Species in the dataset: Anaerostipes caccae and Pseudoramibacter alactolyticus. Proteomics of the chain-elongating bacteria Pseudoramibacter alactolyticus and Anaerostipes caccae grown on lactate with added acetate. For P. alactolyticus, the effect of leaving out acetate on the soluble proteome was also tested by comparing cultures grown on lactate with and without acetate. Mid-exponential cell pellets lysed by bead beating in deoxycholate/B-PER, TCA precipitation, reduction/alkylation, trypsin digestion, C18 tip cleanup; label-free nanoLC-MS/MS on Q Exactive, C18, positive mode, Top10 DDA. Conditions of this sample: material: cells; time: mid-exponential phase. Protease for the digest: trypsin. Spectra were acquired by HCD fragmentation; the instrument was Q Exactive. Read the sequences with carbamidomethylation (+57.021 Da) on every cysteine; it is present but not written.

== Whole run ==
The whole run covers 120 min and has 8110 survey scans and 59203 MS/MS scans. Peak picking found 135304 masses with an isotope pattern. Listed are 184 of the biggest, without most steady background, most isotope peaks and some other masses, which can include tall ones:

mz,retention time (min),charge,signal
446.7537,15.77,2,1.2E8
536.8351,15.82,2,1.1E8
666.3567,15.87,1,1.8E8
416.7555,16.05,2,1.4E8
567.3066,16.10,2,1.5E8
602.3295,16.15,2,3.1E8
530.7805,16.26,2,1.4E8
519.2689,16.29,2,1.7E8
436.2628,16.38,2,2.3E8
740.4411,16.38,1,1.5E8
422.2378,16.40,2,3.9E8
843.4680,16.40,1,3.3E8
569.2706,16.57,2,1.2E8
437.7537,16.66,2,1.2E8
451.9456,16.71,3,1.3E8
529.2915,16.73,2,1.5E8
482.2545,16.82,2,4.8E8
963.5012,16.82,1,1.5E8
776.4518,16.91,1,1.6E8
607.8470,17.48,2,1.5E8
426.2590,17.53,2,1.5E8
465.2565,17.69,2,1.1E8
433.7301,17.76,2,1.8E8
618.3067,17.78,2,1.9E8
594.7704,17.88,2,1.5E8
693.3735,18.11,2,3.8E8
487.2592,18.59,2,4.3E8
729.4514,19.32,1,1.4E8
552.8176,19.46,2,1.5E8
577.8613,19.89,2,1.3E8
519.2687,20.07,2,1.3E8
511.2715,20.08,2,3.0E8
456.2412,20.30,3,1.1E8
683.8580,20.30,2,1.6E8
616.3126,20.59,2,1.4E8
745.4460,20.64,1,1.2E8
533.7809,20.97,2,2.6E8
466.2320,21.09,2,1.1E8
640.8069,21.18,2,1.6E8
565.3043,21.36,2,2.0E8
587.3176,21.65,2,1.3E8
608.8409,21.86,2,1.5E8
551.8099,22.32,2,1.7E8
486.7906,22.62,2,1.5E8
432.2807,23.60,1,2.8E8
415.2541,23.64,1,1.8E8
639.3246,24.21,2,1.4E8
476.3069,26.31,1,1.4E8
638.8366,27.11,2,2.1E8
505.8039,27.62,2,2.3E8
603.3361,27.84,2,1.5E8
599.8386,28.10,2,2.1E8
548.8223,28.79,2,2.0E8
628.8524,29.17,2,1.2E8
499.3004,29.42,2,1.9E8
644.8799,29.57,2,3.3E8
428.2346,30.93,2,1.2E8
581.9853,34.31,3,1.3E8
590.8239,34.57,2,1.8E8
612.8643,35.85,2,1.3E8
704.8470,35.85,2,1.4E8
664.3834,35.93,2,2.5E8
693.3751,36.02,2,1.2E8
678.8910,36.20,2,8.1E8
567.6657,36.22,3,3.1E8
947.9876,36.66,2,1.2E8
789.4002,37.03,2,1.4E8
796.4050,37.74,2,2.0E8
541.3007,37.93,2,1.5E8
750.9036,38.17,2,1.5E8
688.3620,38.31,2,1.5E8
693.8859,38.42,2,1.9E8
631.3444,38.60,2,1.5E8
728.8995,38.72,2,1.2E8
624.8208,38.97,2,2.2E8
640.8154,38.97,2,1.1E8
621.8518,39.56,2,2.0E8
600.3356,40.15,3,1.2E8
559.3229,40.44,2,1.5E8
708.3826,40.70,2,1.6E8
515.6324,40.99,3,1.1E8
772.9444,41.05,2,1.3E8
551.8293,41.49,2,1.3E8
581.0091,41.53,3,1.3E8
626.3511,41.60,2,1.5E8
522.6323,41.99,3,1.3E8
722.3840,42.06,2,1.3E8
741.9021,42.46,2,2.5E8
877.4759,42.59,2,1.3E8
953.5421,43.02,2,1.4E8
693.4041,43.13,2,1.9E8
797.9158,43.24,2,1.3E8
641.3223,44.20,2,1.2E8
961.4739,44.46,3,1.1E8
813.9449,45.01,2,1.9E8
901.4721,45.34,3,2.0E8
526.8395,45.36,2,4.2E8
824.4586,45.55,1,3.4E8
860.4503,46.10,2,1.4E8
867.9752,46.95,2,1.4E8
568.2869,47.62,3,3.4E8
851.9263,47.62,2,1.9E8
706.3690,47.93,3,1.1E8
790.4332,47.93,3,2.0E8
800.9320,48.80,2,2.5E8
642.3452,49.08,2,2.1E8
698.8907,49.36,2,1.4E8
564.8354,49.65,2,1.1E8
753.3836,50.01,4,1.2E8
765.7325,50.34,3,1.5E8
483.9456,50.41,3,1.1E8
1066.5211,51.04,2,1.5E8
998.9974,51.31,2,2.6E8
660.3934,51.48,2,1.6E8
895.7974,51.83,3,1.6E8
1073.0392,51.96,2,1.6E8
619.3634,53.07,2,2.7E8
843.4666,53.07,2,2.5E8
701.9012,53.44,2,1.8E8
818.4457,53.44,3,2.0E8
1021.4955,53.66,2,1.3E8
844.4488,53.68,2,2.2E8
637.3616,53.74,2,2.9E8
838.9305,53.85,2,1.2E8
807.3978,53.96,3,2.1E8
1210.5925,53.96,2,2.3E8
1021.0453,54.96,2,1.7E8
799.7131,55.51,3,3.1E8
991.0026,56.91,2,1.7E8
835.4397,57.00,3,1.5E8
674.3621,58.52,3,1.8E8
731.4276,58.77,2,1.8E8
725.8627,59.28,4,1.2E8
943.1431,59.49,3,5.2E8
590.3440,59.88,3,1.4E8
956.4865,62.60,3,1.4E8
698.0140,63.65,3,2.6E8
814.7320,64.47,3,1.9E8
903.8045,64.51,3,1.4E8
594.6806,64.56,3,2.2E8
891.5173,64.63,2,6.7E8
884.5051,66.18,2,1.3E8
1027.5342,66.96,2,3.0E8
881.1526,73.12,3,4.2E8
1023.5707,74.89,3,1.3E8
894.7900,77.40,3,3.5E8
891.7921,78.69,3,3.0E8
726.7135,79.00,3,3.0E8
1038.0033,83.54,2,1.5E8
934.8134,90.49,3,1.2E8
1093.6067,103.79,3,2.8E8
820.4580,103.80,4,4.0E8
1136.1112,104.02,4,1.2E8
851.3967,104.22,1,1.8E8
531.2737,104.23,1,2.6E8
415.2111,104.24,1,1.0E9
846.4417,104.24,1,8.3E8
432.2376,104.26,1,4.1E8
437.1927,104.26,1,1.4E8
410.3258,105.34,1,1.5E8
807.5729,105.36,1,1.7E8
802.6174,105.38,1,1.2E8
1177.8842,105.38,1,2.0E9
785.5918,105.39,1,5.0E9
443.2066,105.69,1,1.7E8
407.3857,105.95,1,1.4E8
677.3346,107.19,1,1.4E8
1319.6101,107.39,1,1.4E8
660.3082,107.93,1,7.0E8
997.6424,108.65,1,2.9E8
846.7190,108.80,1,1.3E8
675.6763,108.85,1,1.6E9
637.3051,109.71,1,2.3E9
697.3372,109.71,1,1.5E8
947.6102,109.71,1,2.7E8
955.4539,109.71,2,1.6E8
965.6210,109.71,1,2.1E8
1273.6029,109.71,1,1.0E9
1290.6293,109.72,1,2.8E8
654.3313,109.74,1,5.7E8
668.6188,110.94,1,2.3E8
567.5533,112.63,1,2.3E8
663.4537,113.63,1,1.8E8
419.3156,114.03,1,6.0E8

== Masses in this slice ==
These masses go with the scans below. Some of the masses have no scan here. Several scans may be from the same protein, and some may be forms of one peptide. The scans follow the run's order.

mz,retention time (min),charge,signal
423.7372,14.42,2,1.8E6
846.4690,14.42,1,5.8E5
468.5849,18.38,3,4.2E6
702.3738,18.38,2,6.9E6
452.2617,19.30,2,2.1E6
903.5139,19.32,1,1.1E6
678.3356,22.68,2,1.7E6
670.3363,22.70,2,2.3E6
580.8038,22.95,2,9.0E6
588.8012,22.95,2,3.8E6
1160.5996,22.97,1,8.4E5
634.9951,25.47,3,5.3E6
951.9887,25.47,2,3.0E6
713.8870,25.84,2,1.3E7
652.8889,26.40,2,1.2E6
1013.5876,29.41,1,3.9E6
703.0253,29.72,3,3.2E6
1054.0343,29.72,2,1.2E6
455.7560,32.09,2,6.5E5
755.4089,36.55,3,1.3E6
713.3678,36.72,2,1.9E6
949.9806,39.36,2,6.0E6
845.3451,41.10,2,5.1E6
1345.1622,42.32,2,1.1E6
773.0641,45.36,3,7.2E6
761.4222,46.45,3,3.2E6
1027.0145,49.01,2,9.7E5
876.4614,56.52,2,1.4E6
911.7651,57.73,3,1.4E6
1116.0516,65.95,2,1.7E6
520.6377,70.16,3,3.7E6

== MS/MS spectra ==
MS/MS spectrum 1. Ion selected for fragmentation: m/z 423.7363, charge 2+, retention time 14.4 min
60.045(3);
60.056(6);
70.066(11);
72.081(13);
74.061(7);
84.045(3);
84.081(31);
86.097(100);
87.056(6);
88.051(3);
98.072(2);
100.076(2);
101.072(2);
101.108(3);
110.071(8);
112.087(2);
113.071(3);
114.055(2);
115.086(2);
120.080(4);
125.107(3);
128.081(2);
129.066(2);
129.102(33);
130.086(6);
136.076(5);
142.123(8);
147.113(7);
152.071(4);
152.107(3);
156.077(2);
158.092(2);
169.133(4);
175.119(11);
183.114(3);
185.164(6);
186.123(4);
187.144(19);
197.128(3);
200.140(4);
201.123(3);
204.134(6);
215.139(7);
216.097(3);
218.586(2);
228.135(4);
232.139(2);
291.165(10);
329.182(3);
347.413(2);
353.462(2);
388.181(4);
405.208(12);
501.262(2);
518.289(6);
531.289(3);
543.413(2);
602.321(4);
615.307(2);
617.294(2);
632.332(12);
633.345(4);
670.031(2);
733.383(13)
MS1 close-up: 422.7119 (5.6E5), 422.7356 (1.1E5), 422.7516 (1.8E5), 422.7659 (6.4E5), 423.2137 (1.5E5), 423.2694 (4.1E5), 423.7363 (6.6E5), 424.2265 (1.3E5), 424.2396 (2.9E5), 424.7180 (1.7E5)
Peptide: LTNINSGK
Probability correct: 0.99
From: Glycosyl hydrolase family 25 (HMP0721_0693, E6MFB0)
Fragment assignments: 60.045 is S immonium, 74.061 is T immonium, 84.081 is K-NH3 immonium, 86.097 is L/I immonium, 87.056 is N immonium, 101.108 is K immonium, 129.102 is y1-H2O+, 130.086 is y1-NH3+, 147.113 is y1+, 186.123 is y2-H2O+, 187.144 is a2+, 197.128 is b2-H2O+, 200.140 is int(NI-CO), 204.134 is y2+, 215.139 is b2+, 216.097 is int(TN), 228.135 is int(NI), 291.165 is y3+, 329.182 is b3+, 388.181 is y4-NH3+, 405.208 is y4+, 501.262 is y5-NH3+, 518.289 is y5+, 615.307 is y6-NH3+, 632.332 is y6+, 733.383 is y7+

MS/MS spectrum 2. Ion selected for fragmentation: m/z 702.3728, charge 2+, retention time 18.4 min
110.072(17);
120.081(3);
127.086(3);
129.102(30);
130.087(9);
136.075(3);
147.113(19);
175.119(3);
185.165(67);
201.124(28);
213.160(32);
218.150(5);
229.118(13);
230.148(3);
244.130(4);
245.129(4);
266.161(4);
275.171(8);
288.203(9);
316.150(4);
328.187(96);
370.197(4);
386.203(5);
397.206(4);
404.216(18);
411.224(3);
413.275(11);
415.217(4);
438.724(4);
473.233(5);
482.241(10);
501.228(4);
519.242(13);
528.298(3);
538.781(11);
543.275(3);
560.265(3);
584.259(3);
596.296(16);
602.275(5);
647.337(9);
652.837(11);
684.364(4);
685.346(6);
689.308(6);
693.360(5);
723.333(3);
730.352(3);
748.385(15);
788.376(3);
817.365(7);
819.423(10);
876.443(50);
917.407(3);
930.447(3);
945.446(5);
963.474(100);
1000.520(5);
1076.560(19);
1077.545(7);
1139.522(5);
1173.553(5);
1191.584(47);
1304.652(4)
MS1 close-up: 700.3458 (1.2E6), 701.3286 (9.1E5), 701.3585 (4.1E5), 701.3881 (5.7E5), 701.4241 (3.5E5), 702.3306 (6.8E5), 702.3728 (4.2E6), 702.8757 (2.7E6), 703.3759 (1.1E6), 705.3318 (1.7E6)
Peptide: VLDISGATKDEGAK
Probability correct: 0.99
From: Glycosyl hydrolase family 25 (HMP0721_0693, E6MFB0)
Fragment assignments: 129.102 is y1-H2O+, 130.087 is y1-NH3+, 147.113 is y1+, 185.165 is a2+, 201.124 is y2-NH3+, 213.160 is b2+, 218.150 is y2+, 229.118 is int(LD), 230.148 is int(TK), 244.130 is int(KD), 275.171 is y3+, 316.150 is int(DIS), 328.187 is b3+, 386.203 is y4-H2O+, 404.216 is y4+, 438.724 is y9++, 473.233 is y10-H2O++, 482.241 is y10++, 501.228 is y5-H2O+, 519.242 is y5+, 528.298 is b5+, 538.781 is y11++, 596.296 is y12++, 647.337 is y6+, 652.837 is y13++, 693.360 is prec-H2O++, 748.385 is y7+, 819.423 is y8+, 876.443 is y9+, 963.474 is y10+, 1076.560 is y11+, 1191.584 is y12+

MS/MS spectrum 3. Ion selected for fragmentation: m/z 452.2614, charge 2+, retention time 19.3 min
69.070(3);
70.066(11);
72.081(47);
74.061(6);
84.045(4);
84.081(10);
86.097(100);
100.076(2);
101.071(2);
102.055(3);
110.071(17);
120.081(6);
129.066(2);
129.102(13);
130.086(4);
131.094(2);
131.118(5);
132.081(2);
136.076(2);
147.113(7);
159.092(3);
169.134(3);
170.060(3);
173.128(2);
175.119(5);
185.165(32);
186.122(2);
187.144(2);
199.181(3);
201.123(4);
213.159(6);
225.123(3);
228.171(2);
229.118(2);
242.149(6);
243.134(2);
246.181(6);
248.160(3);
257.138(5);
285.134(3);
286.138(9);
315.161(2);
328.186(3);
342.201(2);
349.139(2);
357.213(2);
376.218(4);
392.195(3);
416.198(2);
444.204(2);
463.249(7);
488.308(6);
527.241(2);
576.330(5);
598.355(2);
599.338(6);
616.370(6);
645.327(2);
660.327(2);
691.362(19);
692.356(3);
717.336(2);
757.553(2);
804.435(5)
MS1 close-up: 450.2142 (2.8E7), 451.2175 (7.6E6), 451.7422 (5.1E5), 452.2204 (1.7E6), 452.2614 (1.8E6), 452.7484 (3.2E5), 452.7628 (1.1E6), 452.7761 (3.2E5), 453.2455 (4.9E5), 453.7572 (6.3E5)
Against scan 2, this peptide measures about 500.22 Da lighter. Shared peaks include that scan's b2+, b3+ and y1+. Moved by the same mass: that scan's y7+ to 248.160 (y2+ here), y9+ to 376.218 (y4+ here), y10+ to 463.249 (y5+ here), y11+ to 576.330 (y6+ here), y12+ to 691.362 (y7+ here).
Peptide: VLDISGATK
Probability correct: 0.99
From: Glycosyl hydrolase family 25 (HMP0721_0693, E6MFB0)
Fragment assignments: 72.081 is V immonium, 74.061 is T immonium, 84.081 is K-NH3 immonium, 86.097 is L/I immonium, 101.071 is int(GA-CO), 129.066 is int(GA), 129.102 is y1-H2O+, 130.086 is y1-NH3+, 147.113 is y1+, 173.128 is int(IS-CO), 185.165 is a2+, 201.123 is int(IS), 213.159 is b2+, 229.118 is int(LD), 248.160 is y2+, 328.186 is b3+, 342.201 is int(LDI), 376.218 is y4+, 463.249 is y5+, 576.330 is y6+, 691.362 is y7+, 804.435 is y8+

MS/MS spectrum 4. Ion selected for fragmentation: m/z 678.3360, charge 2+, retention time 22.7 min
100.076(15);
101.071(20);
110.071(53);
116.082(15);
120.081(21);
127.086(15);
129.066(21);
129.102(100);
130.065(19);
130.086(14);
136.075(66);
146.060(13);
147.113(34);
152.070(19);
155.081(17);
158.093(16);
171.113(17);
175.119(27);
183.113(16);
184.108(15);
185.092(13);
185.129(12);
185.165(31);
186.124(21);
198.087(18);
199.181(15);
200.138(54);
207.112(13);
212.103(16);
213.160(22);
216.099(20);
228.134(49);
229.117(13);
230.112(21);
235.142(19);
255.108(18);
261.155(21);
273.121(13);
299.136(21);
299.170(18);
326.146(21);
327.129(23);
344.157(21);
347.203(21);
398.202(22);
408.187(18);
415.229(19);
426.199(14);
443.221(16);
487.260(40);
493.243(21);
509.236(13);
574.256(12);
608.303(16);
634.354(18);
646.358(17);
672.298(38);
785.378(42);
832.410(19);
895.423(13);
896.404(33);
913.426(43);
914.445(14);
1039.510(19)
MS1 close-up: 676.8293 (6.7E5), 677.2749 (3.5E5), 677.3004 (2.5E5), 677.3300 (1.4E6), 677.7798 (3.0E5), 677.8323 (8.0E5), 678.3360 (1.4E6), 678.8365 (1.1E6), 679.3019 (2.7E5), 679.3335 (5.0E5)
Peptide: AGTNVQLYTM(+15.99)NK
Probability correct: 0.99
From: Glycosyl hydrolase family 25 (HMP0721_0693, E6MFB0)
Fragment assignments: 101.071 is a2+, 129.066 is b2+, 129.102 is y1-H2O+, 130.086 is y1-NH3+, 136.075 is Y immonium, 147.113 is y1+, 212.103 is b3-H2O+, 230.112 is b3+, 261.155 is y2+, 326.146 is b4-H2O+, 327.129 is b4-NH3+, 344.157 is b4+, 408.187 is y3+, 415.229 is a5+, 426.199 is b5-NH3+, 443.221 is b5+, 509.236 is y4+, 608.303 is y5-CH4SO+, 672.298 is y5+, 785.378 is y6+, 895.423 is y7-H2O+, 896.404 is y7-NH3+, 913.426 is y7+

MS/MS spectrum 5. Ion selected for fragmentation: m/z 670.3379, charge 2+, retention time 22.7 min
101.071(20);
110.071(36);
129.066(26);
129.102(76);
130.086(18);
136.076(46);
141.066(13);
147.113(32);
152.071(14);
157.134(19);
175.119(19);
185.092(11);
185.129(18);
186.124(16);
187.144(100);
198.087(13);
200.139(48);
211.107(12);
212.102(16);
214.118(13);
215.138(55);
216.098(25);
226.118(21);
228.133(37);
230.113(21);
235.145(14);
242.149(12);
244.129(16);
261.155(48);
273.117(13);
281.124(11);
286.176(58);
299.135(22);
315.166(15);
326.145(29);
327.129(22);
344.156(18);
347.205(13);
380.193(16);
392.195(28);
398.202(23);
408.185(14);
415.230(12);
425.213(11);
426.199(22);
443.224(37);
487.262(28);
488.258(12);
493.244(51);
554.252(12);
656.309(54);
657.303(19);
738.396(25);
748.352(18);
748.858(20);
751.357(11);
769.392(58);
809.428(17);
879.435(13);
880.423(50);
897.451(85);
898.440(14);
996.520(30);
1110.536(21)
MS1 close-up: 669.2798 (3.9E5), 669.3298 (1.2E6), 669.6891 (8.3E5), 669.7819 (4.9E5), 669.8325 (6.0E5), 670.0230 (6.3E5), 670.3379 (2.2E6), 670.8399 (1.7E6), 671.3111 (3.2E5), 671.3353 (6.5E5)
Relative to scan 4, the neutral mass is about 16.00 Da lighter. Recurring here: scan 4's b2+, b3+, b4+, b5+, y1+ and y2+. Shifted by that mass: scan 4's y3+ to 392.195, y4+ to 493.244, y5+ to 656.309, y6+ to 769.392, y7+ to 897.451.
Peptide: AGTNVQLYTMNK
Probability correct: 0.99
From: Glycosyl hydrolase family 25 (HMP0721_0693, E6MFB0)
Fragment assignments: 101.071 is a2+, 129.066 is b2+, 129.102 is y1-H2O+, 130.086 is y1-NH3+, 136.076 is Y immonium, 147.113 is y1+, 186.124 is int(NV-CO), 198.087 is int(TN-H2O), 200.139 is int(VQ-CO), 212.102 is b3-H2O+, 214.118 is int(NV), 216.098 is int(TN), 228.133 is int(VQ), 230.113 is b3+, 242.149 is int(QL), 244.129 is y2-NH3+, 261.155 is y2+, 273.117 is int(GTN), 315.166 is int(TNV), 326.145 is b4-H2O+, 327.129 is b4-NH3+, 344.156 is b4+, 392.195 is y3+, 415.230 is a5+, 425.213 is b5-H2O+, 426.199 is b5-NH3+, 443.224 is b5+, 493.244 is y4+, 554.252 is b6-NH3+, 656.309 is y5+, 769.392 is y6+, 879.435 is y7-H2O+, 880.423 is y7-NH3+, 897.451 is y7+, 996.520 is y8+

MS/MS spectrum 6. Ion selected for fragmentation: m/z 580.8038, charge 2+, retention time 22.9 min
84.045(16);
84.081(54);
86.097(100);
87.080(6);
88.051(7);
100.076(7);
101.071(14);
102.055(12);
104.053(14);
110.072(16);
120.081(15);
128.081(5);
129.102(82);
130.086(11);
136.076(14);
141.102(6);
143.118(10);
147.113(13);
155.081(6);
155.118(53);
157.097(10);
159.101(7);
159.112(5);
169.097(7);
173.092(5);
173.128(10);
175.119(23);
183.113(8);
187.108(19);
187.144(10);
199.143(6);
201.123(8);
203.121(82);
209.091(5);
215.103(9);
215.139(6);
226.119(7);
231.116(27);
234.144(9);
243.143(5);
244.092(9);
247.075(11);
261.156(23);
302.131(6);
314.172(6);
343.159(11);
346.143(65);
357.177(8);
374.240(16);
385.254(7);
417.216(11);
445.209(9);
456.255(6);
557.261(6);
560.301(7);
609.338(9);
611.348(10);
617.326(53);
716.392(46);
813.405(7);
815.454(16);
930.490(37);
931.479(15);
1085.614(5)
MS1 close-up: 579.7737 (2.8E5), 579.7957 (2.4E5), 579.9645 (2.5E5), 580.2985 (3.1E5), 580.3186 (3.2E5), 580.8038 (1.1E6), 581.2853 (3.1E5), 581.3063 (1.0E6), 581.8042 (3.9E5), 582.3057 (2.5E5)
Peptide: VMDVVGGEINK
Probability correct: 0.99
From: Glycosyl hydrolase family 25 (HMP0721_0693, E6MFB0)
Fragment assignments: 84.045 is E-H2O immonium, 84.081 is K-NH3 immonium, 86.097 is L/I immonium, 102.055 is E immonium, 104.053 is M immonium, 129.102 is y1-H2O+, 130.086 is y1-NH3+, 147.113 is y1+, 157.097 is int(VG), 187.108 is int(DV-CO), 199.143 is int(VV), 203.121 is a2+, 215.103 is int(DV), 231.116 is b2+, 243.143 is y2-H2O+, 244.092 is int(GGE), 247.075 is int(MD), 261.156 is y2+, 314.172 is int(DVV), 343.159 is int(VGGE), 346.143 is b3+, 357.177 is int(EIN), 374.240 is y3+, 417.216 is a4+, 445.209 is b4+, 560.301 is y5+, 617.326 is y6+, 716.392 is y7+, 815.454 is y8+, 930.490 is y9+

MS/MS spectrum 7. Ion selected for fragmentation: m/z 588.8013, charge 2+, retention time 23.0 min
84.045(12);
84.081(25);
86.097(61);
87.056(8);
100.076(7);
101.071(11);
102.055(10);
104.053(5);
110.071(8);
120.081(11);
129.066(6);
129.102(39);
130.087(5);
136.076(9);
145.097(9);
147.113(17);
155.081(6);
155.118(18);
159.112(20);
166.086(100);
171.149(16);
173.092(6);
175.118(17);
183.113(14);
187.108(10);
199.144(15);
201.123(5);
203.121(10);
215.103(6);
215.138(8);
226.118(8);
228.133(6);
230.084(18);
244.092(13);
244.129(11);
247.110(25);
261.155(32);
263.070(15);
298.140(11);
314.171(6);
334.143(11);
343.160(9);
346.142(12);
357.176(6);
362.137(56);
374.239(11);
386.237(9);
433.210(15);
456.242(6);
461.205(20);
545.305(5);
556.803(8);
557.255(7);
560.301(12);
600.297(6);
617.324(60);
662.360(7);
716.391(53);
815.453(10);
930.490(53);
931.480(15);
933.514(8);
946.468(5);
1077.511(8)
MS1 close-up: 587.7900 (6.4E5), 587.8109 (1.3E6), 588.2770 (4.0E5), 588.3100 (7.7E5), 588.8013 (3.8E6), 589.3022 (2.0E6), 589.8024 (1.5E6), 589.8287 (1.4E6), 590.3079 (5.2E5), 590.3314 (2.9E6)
Relative to scan 6, this peptide measures about 15.99 Da heavier. The peaks in common include scan 6's y1+, y2+, y3+, y5+, y6+, y7+, y8+ and y9+. Moved by the same mass: that scan's b2+ to 247.110, b3+ to 362.137, b4+ to 461.205.
Peptide: VM(+15.99)DVVGGEINK
Probability correct: 0.99
From: Glycosyl hydrolase family 25 (HMP0721_0693, E6MFB0)
Fragment assignments: 84.045 is E-H2O immonium, 84.081 is K-NH3 immonium, 86.097 is L/I immonium, 87.056 is N immonium, 102.055 is E immonium, 104.053 is M immonium, 129.102 is y1-H2O+, 130.087 is y1-NH3+, 147.113 is y1+, 171.149 is int(VV-CO), 183.113 is b2-CH4SO+, 187.108 is int(DV-CO), 199.144 is int(VV), 215.103 is int(DV), 228.133 is int(IN), 244.092 is int(GGE), 244.129 is y2-NH3+, 247.110 is b2+, 261.155 is y2+, 263.070 is int(M(+15.99)D), 298.140 is b3-CH4SO+, 314.171 is int(DVV), 334.143 is a3+, 343.160 is int(VGGE), 357.176 is int(EIN), 362.137 is b3+, 374.239 is y3+, 433.210 is a4+, 461.205 is b4+, 556.803 is prec-CH4SO++, 560.301 is y5+, 600.297 is y6-NH3+, 617.324 is y6+, 716.391 is y7+, 815.453 is y8+, 930.490 is y9+

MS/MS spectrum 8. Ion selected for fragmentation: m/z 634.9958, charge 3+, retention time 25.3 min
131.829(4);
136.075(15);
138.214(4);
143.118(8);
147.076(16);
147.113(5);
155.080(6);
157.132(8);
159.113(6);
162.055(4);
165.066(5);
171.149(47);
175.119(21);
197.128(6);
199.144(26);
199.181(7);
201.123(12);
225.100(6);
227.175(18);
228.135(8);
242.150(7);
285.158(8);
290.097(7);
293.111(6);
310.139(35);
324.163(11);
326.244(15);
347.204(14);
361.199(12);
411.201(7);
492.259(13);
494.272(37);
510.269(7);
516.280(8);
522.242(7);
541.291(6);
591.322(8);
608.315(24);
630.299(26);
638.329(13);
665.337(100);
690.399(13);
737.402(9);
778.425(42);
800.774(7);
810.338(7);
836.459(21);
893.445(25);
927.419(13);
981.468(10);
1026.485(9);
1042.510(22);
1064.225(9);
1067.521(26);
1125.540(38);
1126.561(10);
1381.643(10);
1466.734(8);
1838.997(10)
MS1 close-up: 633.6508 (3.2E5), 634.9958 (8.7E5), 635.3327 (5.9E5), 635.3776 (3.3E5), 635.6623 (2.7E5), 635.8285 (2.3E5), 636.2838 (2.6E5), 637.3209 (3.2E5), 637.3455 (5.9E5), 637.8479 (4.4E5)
Peptide: VVVSHSVQSSDLGNFTAR
Probability correct: 0.99
From: Glycosyl hydrolase family 25 (HMP0721_0693, E6MFB0)
Fragment assignments: 171.149 is a2+, 175.119 is y1+, 199.144 is b2+, 225.100 is int(SH), 228.135 is int(VQ), 285.158 is int(LGN), 290.097 is int(SSD), 324.163 is y6-H2O++, 347.204 is y3+, 411.201 is int(VSHS), 494.272 is y4+, 591.322 is b6-H2O+, 608.315 is y5+, 665.337 is y6+, 690.399 is b7-H2O+, 778.425 is y7+, 836.459 is b8+, 893.445 is y8+, 1067.521 is y10+, 1125.540 is b11+

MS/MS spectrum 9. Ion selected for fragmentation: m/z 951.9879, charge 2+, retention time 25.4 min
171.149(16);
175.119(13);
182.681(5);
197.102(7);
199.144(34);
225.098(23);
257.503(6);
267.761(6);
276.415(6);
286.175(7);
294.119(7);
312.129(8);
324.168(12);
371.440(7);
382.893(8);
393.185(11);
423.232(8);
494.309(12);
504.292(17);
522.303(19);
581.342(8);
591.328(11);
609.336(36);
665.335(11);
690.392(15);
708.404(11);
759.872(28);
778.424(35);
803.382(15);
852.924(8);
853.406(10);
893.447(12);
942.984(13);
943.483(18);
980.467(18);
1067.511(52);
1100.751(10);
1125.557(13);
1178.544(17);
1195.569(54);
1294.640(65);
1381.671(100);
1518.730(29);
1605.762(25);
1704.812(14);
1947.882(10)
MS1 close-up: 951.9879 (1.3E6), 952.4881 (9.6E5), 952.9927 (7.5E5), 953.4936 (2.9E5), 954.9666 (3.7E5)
The same neutral mass as scan 8, in a different charge state and at about the same time. Shared peaks include scan 8's b2+, b11+, y1+, y6+, y7+, y8+ and y10+.
Peptide: VVVSHSVQSSDLGNFTAR
Probability correct: 0.99
From: Glycosyl hydrolase family 25 (HMP0721_0693, E6MFB0)
Fragment assignments: 171.149 is a2+, 175.119 is y1+, 197.102 is int(SH-CO), 199.144 is b2+, 225.098 is int(SH), 286.175 is int(VVS), 294.119 is int(SHS-H2O), 312.129 is int(SHS), 324.168 is int(VSH), 423.232 is int(VVSH), 494.309 is a5+, 504.292 is b5-H2O+, 522.303 is b5+, 581.342 is a6+, 591.328 is b6-H2O+, 609.336 is b6+, 665.335 is y6+, 690.392 is b7-H2O+, 708.404 is b7+, 759.872 is y14++, 778.424 is y7+, 803.382 is y15++, 852.924 is y16++, 893.447 is y8+, 942.984 is prec-H2O++, 943.483 is prec-H2O++ M+1, 1067.511 is y10+, 1125.557 is b11+, 1178.544 is y11-NH3+, 1195.569 is y11+, 1294.640 is y12+, 1381.671 is y13+, 1518.730 is y14+, 1605.762 is y15+

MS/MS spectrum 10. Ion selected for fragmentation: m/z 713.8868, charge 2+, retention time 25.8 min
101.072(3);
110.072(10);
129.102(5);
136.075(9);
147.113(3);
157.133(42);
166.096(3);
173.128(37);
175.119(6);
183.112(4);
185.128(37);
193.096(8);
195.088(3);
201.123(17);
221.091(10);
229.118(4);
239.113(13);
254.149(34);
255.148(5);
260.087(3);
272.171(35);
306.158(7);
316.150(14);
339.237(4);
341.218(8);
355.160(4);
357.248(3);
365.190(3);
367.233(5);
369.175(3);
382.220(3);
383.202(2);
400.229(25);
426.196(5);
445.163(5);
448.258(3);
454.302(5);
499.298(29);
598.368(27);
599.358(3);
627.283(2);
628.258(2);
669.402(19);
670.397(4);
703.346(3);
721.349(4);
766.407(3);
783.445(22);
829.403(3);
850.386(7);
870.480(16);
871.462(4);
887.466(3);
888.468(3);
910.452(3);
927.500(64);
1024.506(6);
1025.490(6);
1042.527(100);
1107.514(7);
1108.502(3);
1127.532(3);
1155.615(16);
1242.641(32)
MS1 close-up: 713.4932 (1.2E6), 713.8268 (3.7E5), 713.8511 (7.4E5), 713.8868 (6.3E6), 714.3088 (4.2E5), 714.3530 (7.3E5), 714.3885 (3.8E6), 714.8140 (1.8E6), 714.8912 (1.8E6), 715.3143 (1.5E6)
Peptide: ALSIDGSNAVVQPR
Probability correct: 0.99
From: Glycosyl hydrolase family 25 (HMP0721_0693, E6MFB0)
Fragment assignments: 101.072 is Q immonium, 157.133 is a2+, 173.128 is int(LS-CO), 175.119 is y1+, 183.112 is int(LS-H2O), 185.128 is b2+, 201.123 is int(LS), 229.118 is int(ID), 254.149 is b3-H2O+, 260.087 is int(DGS), 272.171 is y2+, 316.150 is int(SID), 367.233 is b4-H2O+, 382.220 is y3-H2O+, 383.202 is y3-NH3+, 400.229 is y3+, 499.298 is y4+, 598.368 is y5+, 669.402 is y6+, 783.445 is y7+, 829.403 is b9+, 870.480 is y8+, 927.500 is y9+, 1024.506 is y10-H2O+, 1025.490 is y10-NH3+, 1042.527 is y10+, 1242.641 is y12+

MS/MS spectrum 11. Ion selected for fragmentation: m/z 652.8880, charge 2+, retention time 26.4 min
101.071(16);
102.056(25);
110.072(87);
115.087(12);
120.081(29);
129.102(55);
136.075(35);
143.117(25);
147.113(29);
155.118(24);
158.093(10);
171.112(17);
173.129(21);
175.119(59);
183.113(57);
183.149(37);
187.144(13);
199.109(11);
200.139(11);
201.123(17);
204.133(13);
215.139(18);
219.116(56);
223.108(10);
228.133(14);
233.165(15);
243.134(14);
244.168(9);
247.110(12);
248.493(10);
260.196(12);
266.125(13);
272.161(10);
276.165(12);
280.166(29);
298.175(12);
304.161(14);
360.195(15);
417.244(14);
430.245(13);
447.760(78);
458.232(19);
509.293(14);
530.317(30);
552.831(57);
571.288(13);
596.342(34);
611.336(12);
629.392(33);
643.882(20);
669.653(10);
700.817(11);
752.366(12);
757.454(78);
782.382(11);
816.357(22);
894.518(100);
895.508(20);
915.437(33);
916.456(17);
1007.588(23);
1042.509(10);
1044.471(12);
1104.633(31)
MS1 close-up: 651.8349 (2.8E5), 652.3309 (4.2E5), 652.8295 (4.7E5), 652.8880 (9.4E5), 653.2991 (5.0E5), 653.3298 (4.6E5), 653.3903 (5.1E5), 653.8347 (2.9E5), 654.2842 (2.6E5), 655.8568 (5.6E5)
Peptide: LSPIHQVLIER
Probability correct: 0.99
From: Carbamoyl phosphate synthase large chain (carB, E6MJV2)
Fragment assignments: 101.071 is Q immonium, 102.056 is E immonium, 110.072 is H immonium, 158.093 is y1-NH3+, 173.129 is a2+, 175.119 is y1+, 183.113 is b2-H2O+, 200.139 is int(QV-CO), 201.123 is b2+, 215.139 is int(IE-CO), 228.133 is int(QV), 243.134 is int(IE), 266.125 is int(HQ), 280.166 is b3-H2O+, 298.175 is b3+, 304.161 is y2+, 417.244 is y3+, 447.760 is y7++, 552.831 is y9++, 596.342 is y10++, 629.392 is y5+, 643.882 is prec-H2O++, 757.454 is y6+, 894.518 is y7+, 1007.588 is y8+

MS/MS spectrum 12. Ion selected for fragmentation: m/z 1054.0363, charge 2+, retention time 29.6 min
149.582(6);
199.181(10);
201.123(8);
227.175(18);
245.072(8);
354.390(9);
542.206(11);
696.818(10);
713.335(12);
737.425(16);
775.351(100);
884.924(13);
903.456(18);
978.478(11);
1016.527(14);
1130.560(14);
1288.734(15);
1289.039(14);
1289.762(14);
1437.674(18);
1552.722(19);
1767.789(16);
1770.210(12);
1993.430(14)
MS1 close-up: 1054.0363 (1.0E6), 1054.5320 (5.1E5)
Peptide: LLLNTDGSYNLKPACSNAR
Probability correct: 0.90
From: Glycosyl hydrolase family 25 (HMP0721_0693, E6MFB0)
Fragment assignments: 199.181 is a2+, 227.175 is b2+, 775.351 is y7+, 903.456 is y8+, 1016.527 is y9+, 1130.560 is y10+, 1437.674 is y13+, 1552.722 is y14+, 1767.789 is y16+

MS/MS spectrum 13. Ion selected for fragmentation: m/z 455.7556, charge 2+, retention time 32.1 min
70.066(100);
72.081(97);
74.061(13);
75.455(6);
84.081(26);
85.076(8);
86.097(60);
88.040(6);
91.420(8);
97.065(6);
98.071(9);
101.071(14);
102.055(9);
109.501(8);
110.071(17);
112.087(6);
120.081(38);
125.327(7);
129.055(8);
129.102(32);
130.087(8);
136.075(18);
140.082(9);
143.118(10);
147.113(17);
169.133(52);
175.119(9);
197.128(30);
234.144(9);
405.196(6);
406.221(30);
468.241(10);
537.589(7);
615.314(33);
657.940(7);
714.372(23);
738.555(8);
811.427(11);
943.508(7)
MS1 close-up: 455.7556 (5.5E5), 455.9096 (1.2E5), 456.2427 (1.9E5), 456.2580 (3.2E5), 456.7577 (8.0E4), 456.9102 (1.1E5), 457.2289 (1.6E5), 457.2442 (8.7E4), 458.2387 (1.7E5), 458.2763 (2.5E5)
Peptide: VPVFSFSK
Probability correct: 0.99
From: Carbamoyl phosphate synthase large chain (carB, E6MJV2)
Fragment assignments: 70.066 is P immonium, 72.081 is V immonium, 84.081 is K-NH3 immonium, 120.081 is F immonium, 129.102 is y1-H2O+, 130.087 is y1-NH3+, 147.113 is y1+, 169.133 is a2+, 197.128 is b2+, 234.144 is y2+, 406.221 is y7++, 468.241 is y4+, 615.314 is y5+, 714.372 is y6+, 811.427 is y7+

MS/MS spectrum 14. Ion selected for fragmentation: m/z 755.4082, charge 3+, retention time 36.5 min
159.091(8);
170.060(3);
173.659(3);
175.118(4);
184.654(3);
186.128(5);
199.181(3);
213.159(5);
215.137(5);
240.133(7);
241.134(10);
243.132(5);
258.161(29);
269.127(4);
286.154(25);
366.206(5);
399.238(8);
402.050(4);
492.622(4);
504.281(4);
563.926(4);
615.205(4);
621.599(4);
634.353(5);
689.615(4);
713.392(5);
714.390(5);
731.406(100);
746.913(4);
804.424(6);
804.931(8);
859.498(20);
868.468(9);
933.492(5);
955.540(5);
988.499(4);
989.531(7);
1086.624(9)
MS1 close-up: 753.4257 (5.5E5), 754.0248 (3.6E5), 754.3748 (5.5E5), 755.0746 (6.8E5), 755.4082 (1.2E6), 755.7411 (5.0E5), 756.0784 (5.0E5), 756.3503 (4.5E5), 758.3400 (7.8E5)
Peptide: WVIEKN(+0.98)GSVYNLKPASSLTR picked at isotope +1
Probability correct: 0.90
From: Glycosyl hydrolase family 25 (HMP0721_0693, E6MFB0)
Fragment assignments: 159.091 is W immonium, 175.118 is y1+, 213.159 is int(VI), 215.137 is int(LT), 243.132 is int(IE), 258.161 is a2+, 286.154 is b2+, 366.206 is y7++, 399.238 is b3+, 634.353 is y6+, 713.392 is y7-H2O+, 714.390 is y7-H2O+ M+1, 731.406 is y7+, 746.913 is y14++, 804.424 is y15++, 804.931 is y15++ M+1, 859.498 is y8+, 868.468 is y16++, 989.531 is y18++, 1086.624 is y10+

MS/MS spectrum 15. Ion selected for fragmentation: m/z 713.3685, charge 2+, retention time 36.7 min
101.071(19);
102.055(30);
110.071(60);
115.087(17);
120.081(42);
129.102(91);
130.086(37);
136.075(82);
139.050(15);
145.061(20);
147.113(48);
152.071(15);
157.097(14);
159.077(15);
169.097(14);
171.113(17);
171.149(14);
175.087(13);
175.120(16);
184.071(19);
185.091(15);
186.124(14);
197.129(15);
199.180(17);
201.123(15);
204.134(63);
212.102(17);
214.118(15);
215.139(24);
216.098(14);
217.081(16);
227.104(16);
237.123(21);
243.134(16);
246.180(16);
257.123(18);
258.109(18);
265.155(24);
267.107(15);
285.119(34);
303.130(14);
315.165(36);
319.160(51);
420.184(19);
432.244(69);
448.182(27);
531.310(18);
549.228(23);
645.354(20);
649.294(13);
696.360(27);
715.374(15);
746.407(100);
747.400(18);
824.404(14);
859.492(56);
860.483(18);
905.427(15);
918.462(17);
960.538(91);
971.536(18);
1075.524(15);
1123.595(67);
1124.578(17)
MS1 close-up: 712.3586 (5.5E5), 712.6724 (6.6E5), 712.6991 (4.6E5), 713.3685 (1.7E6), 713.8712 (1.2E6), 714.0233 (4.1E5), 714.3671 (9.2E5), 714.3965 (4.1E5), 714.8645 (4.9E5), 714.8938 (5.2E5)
Peptide: GSGTYTITNVLN(+0.98)GK
Probability correct: 0.99
From: Glycosyl hydrolase family 25 (HMP0721_0693, E6MFB0)
Fragment assignments: 129.102 is y1-H2O+, 130.086 is y1-NH3+, 136.075 is Y immonium, 145.061 is b2+, 147.113 is y1+, 159.077 is int(GT), 184.071 is b3-H2O+, 186.124 is y2-H2O+, 197.129 is int(TI-H2O), 204.134 is y2+, 214.118 is int(NV), 215.139 is int(TI), 216.098 is int(TN), 285.119 is b4-H2O+, 303.130 is b4+, 315.165 is int(TNV), 319.160 is y3+, 432.244 is y4+, 448.182 is b5-H2O+, 531.310 is y5+, 549.228 is b6-H2O+, 645.354 is y6+, 746.407 is y7+, 859.492 is y8+, 960.538 is y9+, 1123.595 is y10+

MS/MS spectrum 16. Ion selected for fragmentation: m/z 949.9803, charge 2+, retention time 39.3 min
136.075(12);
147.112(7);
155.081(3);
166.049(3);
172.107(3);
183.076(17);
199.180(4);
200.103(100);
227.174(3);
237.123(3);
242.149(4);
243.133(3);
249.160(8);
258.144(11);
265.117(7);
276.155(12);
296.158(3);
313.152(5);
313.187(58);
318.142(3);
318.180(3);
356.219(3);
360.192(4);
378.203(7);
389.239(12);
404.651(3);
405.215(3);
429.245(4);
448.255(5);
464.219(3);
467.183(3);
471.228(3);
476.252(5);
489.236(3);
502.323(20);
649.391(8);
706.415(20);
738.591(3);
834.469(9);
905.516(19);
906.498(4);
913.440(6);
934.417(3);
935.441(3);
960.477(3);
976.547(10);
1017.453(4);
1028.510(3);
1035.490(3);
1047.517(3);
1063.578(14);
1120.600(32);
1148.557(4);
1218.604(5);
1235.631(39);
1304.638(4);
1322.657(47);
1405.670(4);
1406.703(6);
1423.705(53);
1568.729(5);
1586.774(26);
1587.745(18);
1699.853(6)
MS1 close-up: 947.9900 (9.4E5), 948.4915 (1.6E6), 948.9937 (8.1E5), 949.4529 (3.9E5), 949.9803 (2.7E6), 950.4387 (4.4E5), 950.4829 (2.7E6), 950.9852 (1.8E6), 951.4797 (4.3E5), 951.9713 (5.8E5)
Peptide: AQLYTSN(+0.98)GSAAQGFLIEK
Probability correct: 0.99
From: Glycosyl hydrolase family 25 (HMP0721_0693, E6MFB0)
Fragment assignments: 136.075 is Y immonium, 147.112 is y1+, 172.107 is a2+, 183.076 is b2-NH3+, 199.180 is int(LI-CO), 200.103 is b2+, 227.174 is int(LI), 237.123 is int(YT-CO), 242.149 is int(QL), 243.133 is int(IE), 258.144 is y2-H2O+, 265.117 is int(YT), 276.155 is y2+, 296.158 is b3-NH3+, 313.187 is b3+, 318.180 is int(GFL), 356.219 is int(LIE), 360.192 is int(LYT-H2O), 378.203 is int(LYT), 389.239 is y3+, 405.215 is int(QLY), 448.255 is a4+, 476.252 is b4+, 502.323 is y4+, 649.391 is y5+, 706.415 is y6+, 834.469 is y7+, 905.516 is y8+, 976.547 is y9+, 1063.578 is y10+, 1120.600 is y11+, 1218.604 is y12-NH3+, 1235.631 is y12+, 1304.638 is y13-H2O+, 1322.657 is y13+, 1423.705 is y14+, 1586.774 is y15+, 1699.853 is y16+

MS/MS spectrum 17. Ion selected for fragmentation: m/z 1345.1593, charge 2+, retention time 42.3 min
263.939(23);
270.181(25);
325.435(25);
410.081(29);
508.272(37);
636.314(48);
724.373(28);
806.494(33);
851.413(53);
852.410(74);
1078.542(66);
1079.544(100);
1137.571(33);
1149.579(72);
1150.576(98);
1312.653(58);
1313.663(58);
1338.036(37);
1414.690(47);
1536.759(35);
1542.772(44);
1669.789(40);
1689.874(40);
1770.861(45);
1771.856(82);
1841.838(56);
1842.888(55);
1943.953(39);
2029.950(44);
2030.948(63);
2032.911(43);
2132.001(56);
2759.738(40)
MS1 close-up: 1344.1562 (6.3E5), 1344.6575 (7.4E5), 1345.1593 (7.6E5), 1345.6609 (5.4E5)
Peptide: VVAESATSTATQ(+0.98)QTYAGGISQQFWR picked at isotope +1
Probability correct: 0.45
Other possibilities: VVAESATSTATQQ(+0.98)TYAGGISQQFWR picked at isotope +1 (0.25); VVAESATSTATQQTYAGGISQQFWR picked at isotope +2 (0.20)
From: Glycosyl hydrolase family 25 (HMP0721_0693, E6MFB0)
Fragment assignments, taking the likeliest candidate: 270.181 is b3+, 508.272 is y3+, 636.314 is y4+, 851.413 is y6+, 852.410 is y6+ M+1, 1078.542 is y9+, 1079.544 is y9+ M+1, 1149.579 is y10+, 1150.576 is y10+ M+1, 1312.653 is y11+, 1313.663 is y11+ M+1, 1771.856 is y15+, 1842.888 is y16+, 1943.953 is y17+, 2030.948 is y18+, 2132.001 is y19+

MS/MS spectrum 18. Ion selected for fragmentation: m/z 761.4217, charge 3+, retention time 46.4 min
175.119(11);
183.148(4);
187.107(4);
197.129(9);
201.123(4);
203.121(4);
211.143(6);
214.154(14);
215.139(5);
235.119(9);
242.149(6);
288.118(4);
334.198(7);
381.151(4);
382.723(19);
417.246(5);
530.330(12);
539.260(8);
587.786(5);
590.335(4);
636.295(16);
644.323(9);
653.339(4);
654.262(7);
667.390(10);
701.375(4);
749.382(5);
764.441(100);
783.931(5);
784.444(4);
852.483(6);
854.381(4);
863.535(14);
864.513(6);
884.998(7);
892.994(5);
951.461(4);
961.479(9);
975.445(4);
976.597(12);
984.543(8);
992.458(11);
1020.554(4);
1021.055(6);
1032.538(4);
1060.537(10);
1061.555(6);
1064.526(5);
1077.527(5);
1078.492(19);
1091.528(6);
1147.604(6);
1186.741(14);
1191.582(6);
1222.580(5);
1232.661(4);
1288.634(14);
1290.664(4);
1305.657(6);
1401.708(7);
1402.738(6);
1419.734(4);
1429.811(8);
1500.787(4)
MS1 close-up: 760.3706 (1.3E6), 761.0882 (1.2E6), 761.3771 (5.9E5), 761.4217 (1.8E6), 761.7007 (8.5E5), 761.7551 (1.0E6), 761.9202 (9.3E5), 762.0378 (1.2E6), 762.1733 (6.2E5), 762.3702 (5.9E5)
Peptide: unassigned

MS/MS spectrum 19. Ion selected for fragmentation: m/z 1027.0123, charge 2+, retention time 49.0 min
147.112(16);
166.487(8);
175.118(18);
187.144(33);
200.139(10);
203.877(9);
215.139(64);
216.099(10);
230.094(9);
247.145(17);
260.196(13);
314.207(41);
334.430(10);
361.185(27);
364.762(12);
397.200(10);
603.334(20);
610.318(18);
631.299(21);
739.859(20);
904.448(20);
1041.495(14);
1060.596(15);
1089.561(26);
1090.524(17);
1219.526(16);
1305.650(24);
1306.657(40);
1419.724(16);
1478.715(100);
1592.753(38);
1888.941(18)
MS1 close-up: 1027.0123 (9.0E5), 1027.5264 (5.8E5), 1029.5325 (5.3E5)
Peptide: TLVFNPYEGKWDDDLLK
Probability correct: 0.90
From: glycerol kinase (glpK, E6MG55)
Fragment assignments: 147.112 is y1+, 187.144 is a2+, 215.139 is b2+, 247.145 is int(VF), 260.196 is y2+, 314.207 is b3+, 361.185 is int(VFN), 603.334 is y5+, 739.859 is y12++, 904.448 is y7+, 1089.561 is y9+, 1478.715 is y12+, 1592.753 is y13+

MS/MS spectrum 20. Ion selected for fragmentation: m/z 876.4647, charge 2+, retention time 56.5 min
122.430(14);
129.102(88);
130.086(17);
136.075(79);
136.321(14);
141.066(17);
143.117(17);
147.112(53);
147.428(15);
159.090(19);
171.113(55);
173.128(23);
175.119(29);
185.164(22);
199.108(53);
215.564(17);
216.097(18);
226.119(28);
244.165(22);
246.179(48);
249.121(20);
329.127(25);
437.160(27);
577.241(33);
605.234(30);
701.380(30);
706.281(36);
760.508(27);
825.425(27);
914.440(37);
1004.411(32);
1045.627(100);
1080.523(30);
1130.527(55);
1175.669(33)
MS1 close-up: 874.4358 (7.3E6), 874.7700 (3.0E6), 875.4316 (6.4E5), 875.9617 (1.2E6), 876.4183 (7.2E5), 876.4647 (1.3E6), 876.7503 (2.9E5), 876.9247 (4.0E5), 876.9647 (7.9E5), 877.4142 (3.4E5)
Peptide: TPACFEPVLDYIVVK picked at isotope +1
Probability correct: 0.99
From: Carbamoyl phosphate synthase large chain (carB, E6MJV2)
Fragment assignments: 129.102 is y1-H2O+, 130.086 is y1-NH3+, 136.075 is Y immonium, 147.112 is y1+, 171.113 is a2+, 199.108 is b2+, 246.179 is y2+, 329.127 is int(PAC), 577.241 is b5+, 605.234 is int(PACFE), 701.380 is int(PVLDYI), 706.281 is b6+, 825.425 is y14++, 1045.627 is y9+, 1130.527 is b10+

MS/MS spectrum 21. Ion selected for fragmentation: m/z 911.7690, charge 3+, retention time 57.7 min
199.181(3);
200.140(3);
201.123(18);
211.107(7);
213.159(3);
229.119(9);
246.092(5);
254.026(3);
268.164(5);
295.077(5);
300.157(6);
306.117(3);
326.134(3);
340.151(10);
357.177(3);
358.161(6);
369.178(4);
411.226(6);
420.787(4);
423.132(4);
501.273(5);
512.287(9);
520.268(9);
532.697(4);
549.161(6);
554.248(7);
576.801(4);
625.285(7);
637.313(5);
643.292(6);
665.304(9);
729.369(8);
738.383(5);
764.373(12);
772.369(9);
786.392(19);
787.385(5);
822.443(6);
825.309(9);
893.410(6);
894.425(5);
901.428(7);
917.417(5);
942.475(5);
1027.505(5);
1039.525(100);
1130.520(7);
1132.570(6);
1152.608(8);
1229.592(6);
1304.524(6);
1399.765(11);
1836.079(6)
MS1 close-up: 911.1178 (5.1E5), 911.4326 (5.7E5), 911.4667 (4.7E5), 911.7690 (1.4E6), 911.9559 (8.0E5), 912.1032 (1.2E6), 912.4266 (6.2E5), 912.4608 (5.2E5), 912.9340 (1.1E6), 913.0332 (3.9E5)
Peptide: EVEVDAICDGTDYLIPGIMEHVEK picked at isotope +1
Probability correct: 0.90
From: Carbamoyl phosphate synthase large chain (carB, E6MJV2)
Fragment assignments: 201.123 is a2+, 211.107 is b2-H2O+, 229.119 is b2+, 268.164 is int(IPG), 300.157 is int(DAI), 340.151 is b3-H2O+, 358.161 is b3+, 512.287 is y4+, 520.268 is y9++, 554.248 is b5-H2O+, 576.801 is y10++, 625.285 is b6-H2O+, 643.292 is b6+, 665.304 is int(PGIMEH), 772.369 is y6+, 942.475 is y8+, 1039.525 is y9+, 1152.608 is y10+, 1304.524 is b12+

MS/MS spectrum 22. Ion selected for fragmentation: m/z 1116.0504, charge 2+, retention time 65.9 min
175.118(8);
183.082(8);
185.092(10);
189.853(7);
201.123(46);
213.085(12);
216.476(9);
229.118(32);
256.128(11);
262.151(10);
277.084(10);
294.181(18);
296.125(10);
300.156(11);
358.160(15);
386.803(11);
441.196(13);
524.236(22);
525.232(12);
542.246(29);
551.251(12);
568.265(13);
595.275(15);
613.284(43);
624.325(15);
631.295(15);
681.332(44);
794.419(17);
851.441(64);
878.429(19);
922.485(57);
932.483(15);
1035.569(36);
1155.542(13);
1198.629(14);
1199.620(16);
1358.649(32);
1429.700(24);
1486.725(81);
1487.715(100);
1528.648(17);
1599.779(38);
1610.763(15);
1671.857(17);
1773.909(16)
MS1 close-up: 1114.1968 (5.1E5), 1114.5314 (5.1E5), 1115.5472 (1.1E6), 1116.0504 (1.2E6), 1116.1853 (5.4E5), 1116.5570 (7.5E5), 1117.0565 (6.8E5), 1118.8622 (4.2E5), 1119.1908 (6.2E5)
Peptide: DIETTALGACYLAGLGCGIFK picked at isotope +1
Probability correct: 0.99
From: glycerol kinase (glpK, E6MG55)
Fragment assignments: 201.123 is a2+, 229.118 is b2+, 294.181 is y2+, 358.160 is b3+, 441.196 is b4-H2O+, 542.246 is b5-H2O+, 613.284 is b6-H2O+, 624.325 is y5+, 631.295 is b6+, 681.332 is y6+, 794.419 is y7+, 851.441 is y8+, 922.485 is y9+, 1035.569 is y10+, 1198.629 is y11+, 1358.649 is y12+, 1429.700 is y13+, 1486.725 is y14+, 1599.779 is y15+

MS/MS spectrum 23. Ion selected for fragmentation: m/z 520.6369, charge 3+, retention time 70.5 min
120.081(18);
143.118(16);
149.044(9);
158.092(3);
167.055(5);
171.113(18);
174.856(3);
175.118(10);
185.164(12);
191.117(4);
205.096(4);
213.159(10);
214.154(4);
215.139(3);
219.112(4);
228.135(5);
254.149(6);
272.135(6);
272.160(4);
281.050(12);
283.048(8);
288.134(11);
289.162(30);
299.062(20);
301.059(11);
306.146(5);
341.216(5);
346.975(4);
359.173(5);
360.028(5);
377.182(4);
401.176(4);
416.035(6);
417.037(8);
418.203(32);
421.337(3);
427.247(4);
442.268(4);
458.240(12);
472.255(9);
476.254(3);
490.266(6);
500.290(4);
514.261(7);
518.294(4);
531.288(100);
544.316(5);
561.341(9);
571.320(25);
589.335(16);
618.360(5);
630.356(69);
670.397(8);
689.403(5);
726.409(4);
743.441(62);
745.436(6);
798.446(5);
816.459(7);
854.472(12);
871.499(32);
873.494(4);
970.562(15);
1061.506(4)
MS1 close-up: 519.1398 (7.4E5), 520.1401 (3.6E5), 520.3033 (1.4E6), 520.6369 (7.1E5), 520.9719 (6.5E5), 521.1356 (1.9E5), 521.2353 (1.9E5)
Peptide: none found

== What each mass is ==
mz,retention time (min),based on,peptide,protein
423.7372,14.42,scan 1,LTNINSGK,Glycosyl hydrolase family 25 (E6MFB0)
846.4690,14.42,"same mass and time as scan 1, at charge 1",LTNINSGK,Glycosyl hydrolase family 25 (E6MFB0)
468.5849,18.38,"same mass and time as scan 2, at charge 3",VLDISGATKDEGAK,Glycosyl hydrolase family 25 (E6MFB0)
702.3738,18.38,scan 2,VLDISGATKDEGAK,Glycosyl hydrolase family 25 (E6MFB0)
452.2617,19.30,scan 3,VLDISGATK,Glycosyl hydrolase family 25 (E6MFB0)
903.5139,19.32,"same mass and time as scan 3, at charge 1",VLDISGATK,Glycosyl hydrolase family 25 (E6MFB0)
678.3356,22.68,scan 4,AGTNVQLYTM(+15.99)NK,Glycosyl hydrolase family 25 (E6MFB0)
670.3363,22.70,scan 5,AGTNVQLYTMNK,Glycosyl hydrolase family 25 (E6MFB0)
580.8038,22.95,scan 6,VMDVVGGEINK,Glycosyl hydrolase family 25 (E6MFB0)
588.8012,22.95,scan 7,VM(+15.99)DVVGGEINK,Glycosyl hydrolase family 25 (E6MFB0)
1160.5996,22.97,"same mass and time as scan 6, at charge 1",VMDVVGGEINK,Glycosyl hydrolase family 25 (E6MFB0)
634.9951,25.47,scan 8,VVVSHSVQSSDLGNFTAR,Glycosyl hydrolase family 25 (E6MFB0)
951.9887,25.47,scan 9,VVVSHSVQSSDLGNFTAR,Glycosyl hydrolase family 25 (E6MFB0)
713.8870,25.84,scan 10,ALSIDGSNAVVQPR,Glycosyl hydrolase family 25 (E6MFB0)
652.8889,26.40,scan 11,LSPIHQVLIER,carB
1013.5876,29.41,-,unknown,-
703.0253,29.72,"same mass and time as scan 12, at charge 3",LLLNTDGSYNLKPACSNAR,Glycosyl hydrolase family 25 (E6MFB0)
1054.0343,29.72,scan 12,LLLNTDGSYNLKPACSNAR,Glycosyl hydrolase family 25 (E6MFB0)
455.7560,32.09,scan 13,VPVFSFSK,carB
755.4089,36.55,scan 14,WVIEKN(+0.98)GSVYNLKPASSLTR picked at isotope +1,Glycosyl hydrolase family 25 (E6MFB0)
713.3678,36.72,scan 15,GSGTYTITNVLN(+0.98)GK,Glycosyl hydrolase family 25 (E6MFB0)
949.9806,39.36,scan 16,AQLYTSN(+0.98)GSAAQGFLIEK,Glycosyl hydrolase family 25 (E6MFB0)
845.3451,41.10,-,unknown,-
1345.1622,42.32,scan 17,VVAESATSTATQ(+0.98)QTYAGGISQQFWR picked at isotope +1 (uncertain),Glycosyl hydrolase family 25 (E6MFB0)
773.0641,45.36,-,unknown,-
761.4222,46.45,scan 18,unknown,-
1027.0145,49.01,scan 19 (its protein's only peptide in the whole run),TLVFNPYEGKWDDDLLK,glpK (rests on one peptide)
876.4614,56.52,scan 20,TPACFEPVLDYIVVK picked at isotope +1,carB
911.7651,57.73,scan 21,EVEVDAICDGTDYLIPGIMEHVEK picked at isotope +1,carB
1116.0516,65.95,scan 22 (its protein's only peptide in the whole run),DIETTALGACYLAGLGCGIFK picked at isotope +1,glpK (rests on one peptide)
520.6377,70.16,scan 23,unknown,-

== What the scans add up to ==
- Scans 1, 2, 3, 4, 5, 6, 7, 8, 9, 10, 12, 14, 15, 16 and 17: 12 peptides of Glycosyl hydrolase family 25 (HMP0721_0693, E6MFB0). These scans cover residues 83-112, 132-149, 156-169, 184-197, 256-267, 298-330 and 375-426 of its 788 residues.
- Scans 11, 13, 20 and 21: 4 peptides of Carbamoyl phosphate synthase large chain (carB, E6MJV2). These scans cover residues 198-208, 342-356, 768-791 and 901-908 of its 1081 residues.
- Scans 19 and 22: 2 peptides of glycerol kinase (glpK, E6MG55). These scans cover residues 193-209 and 437-457 of its 501 residues.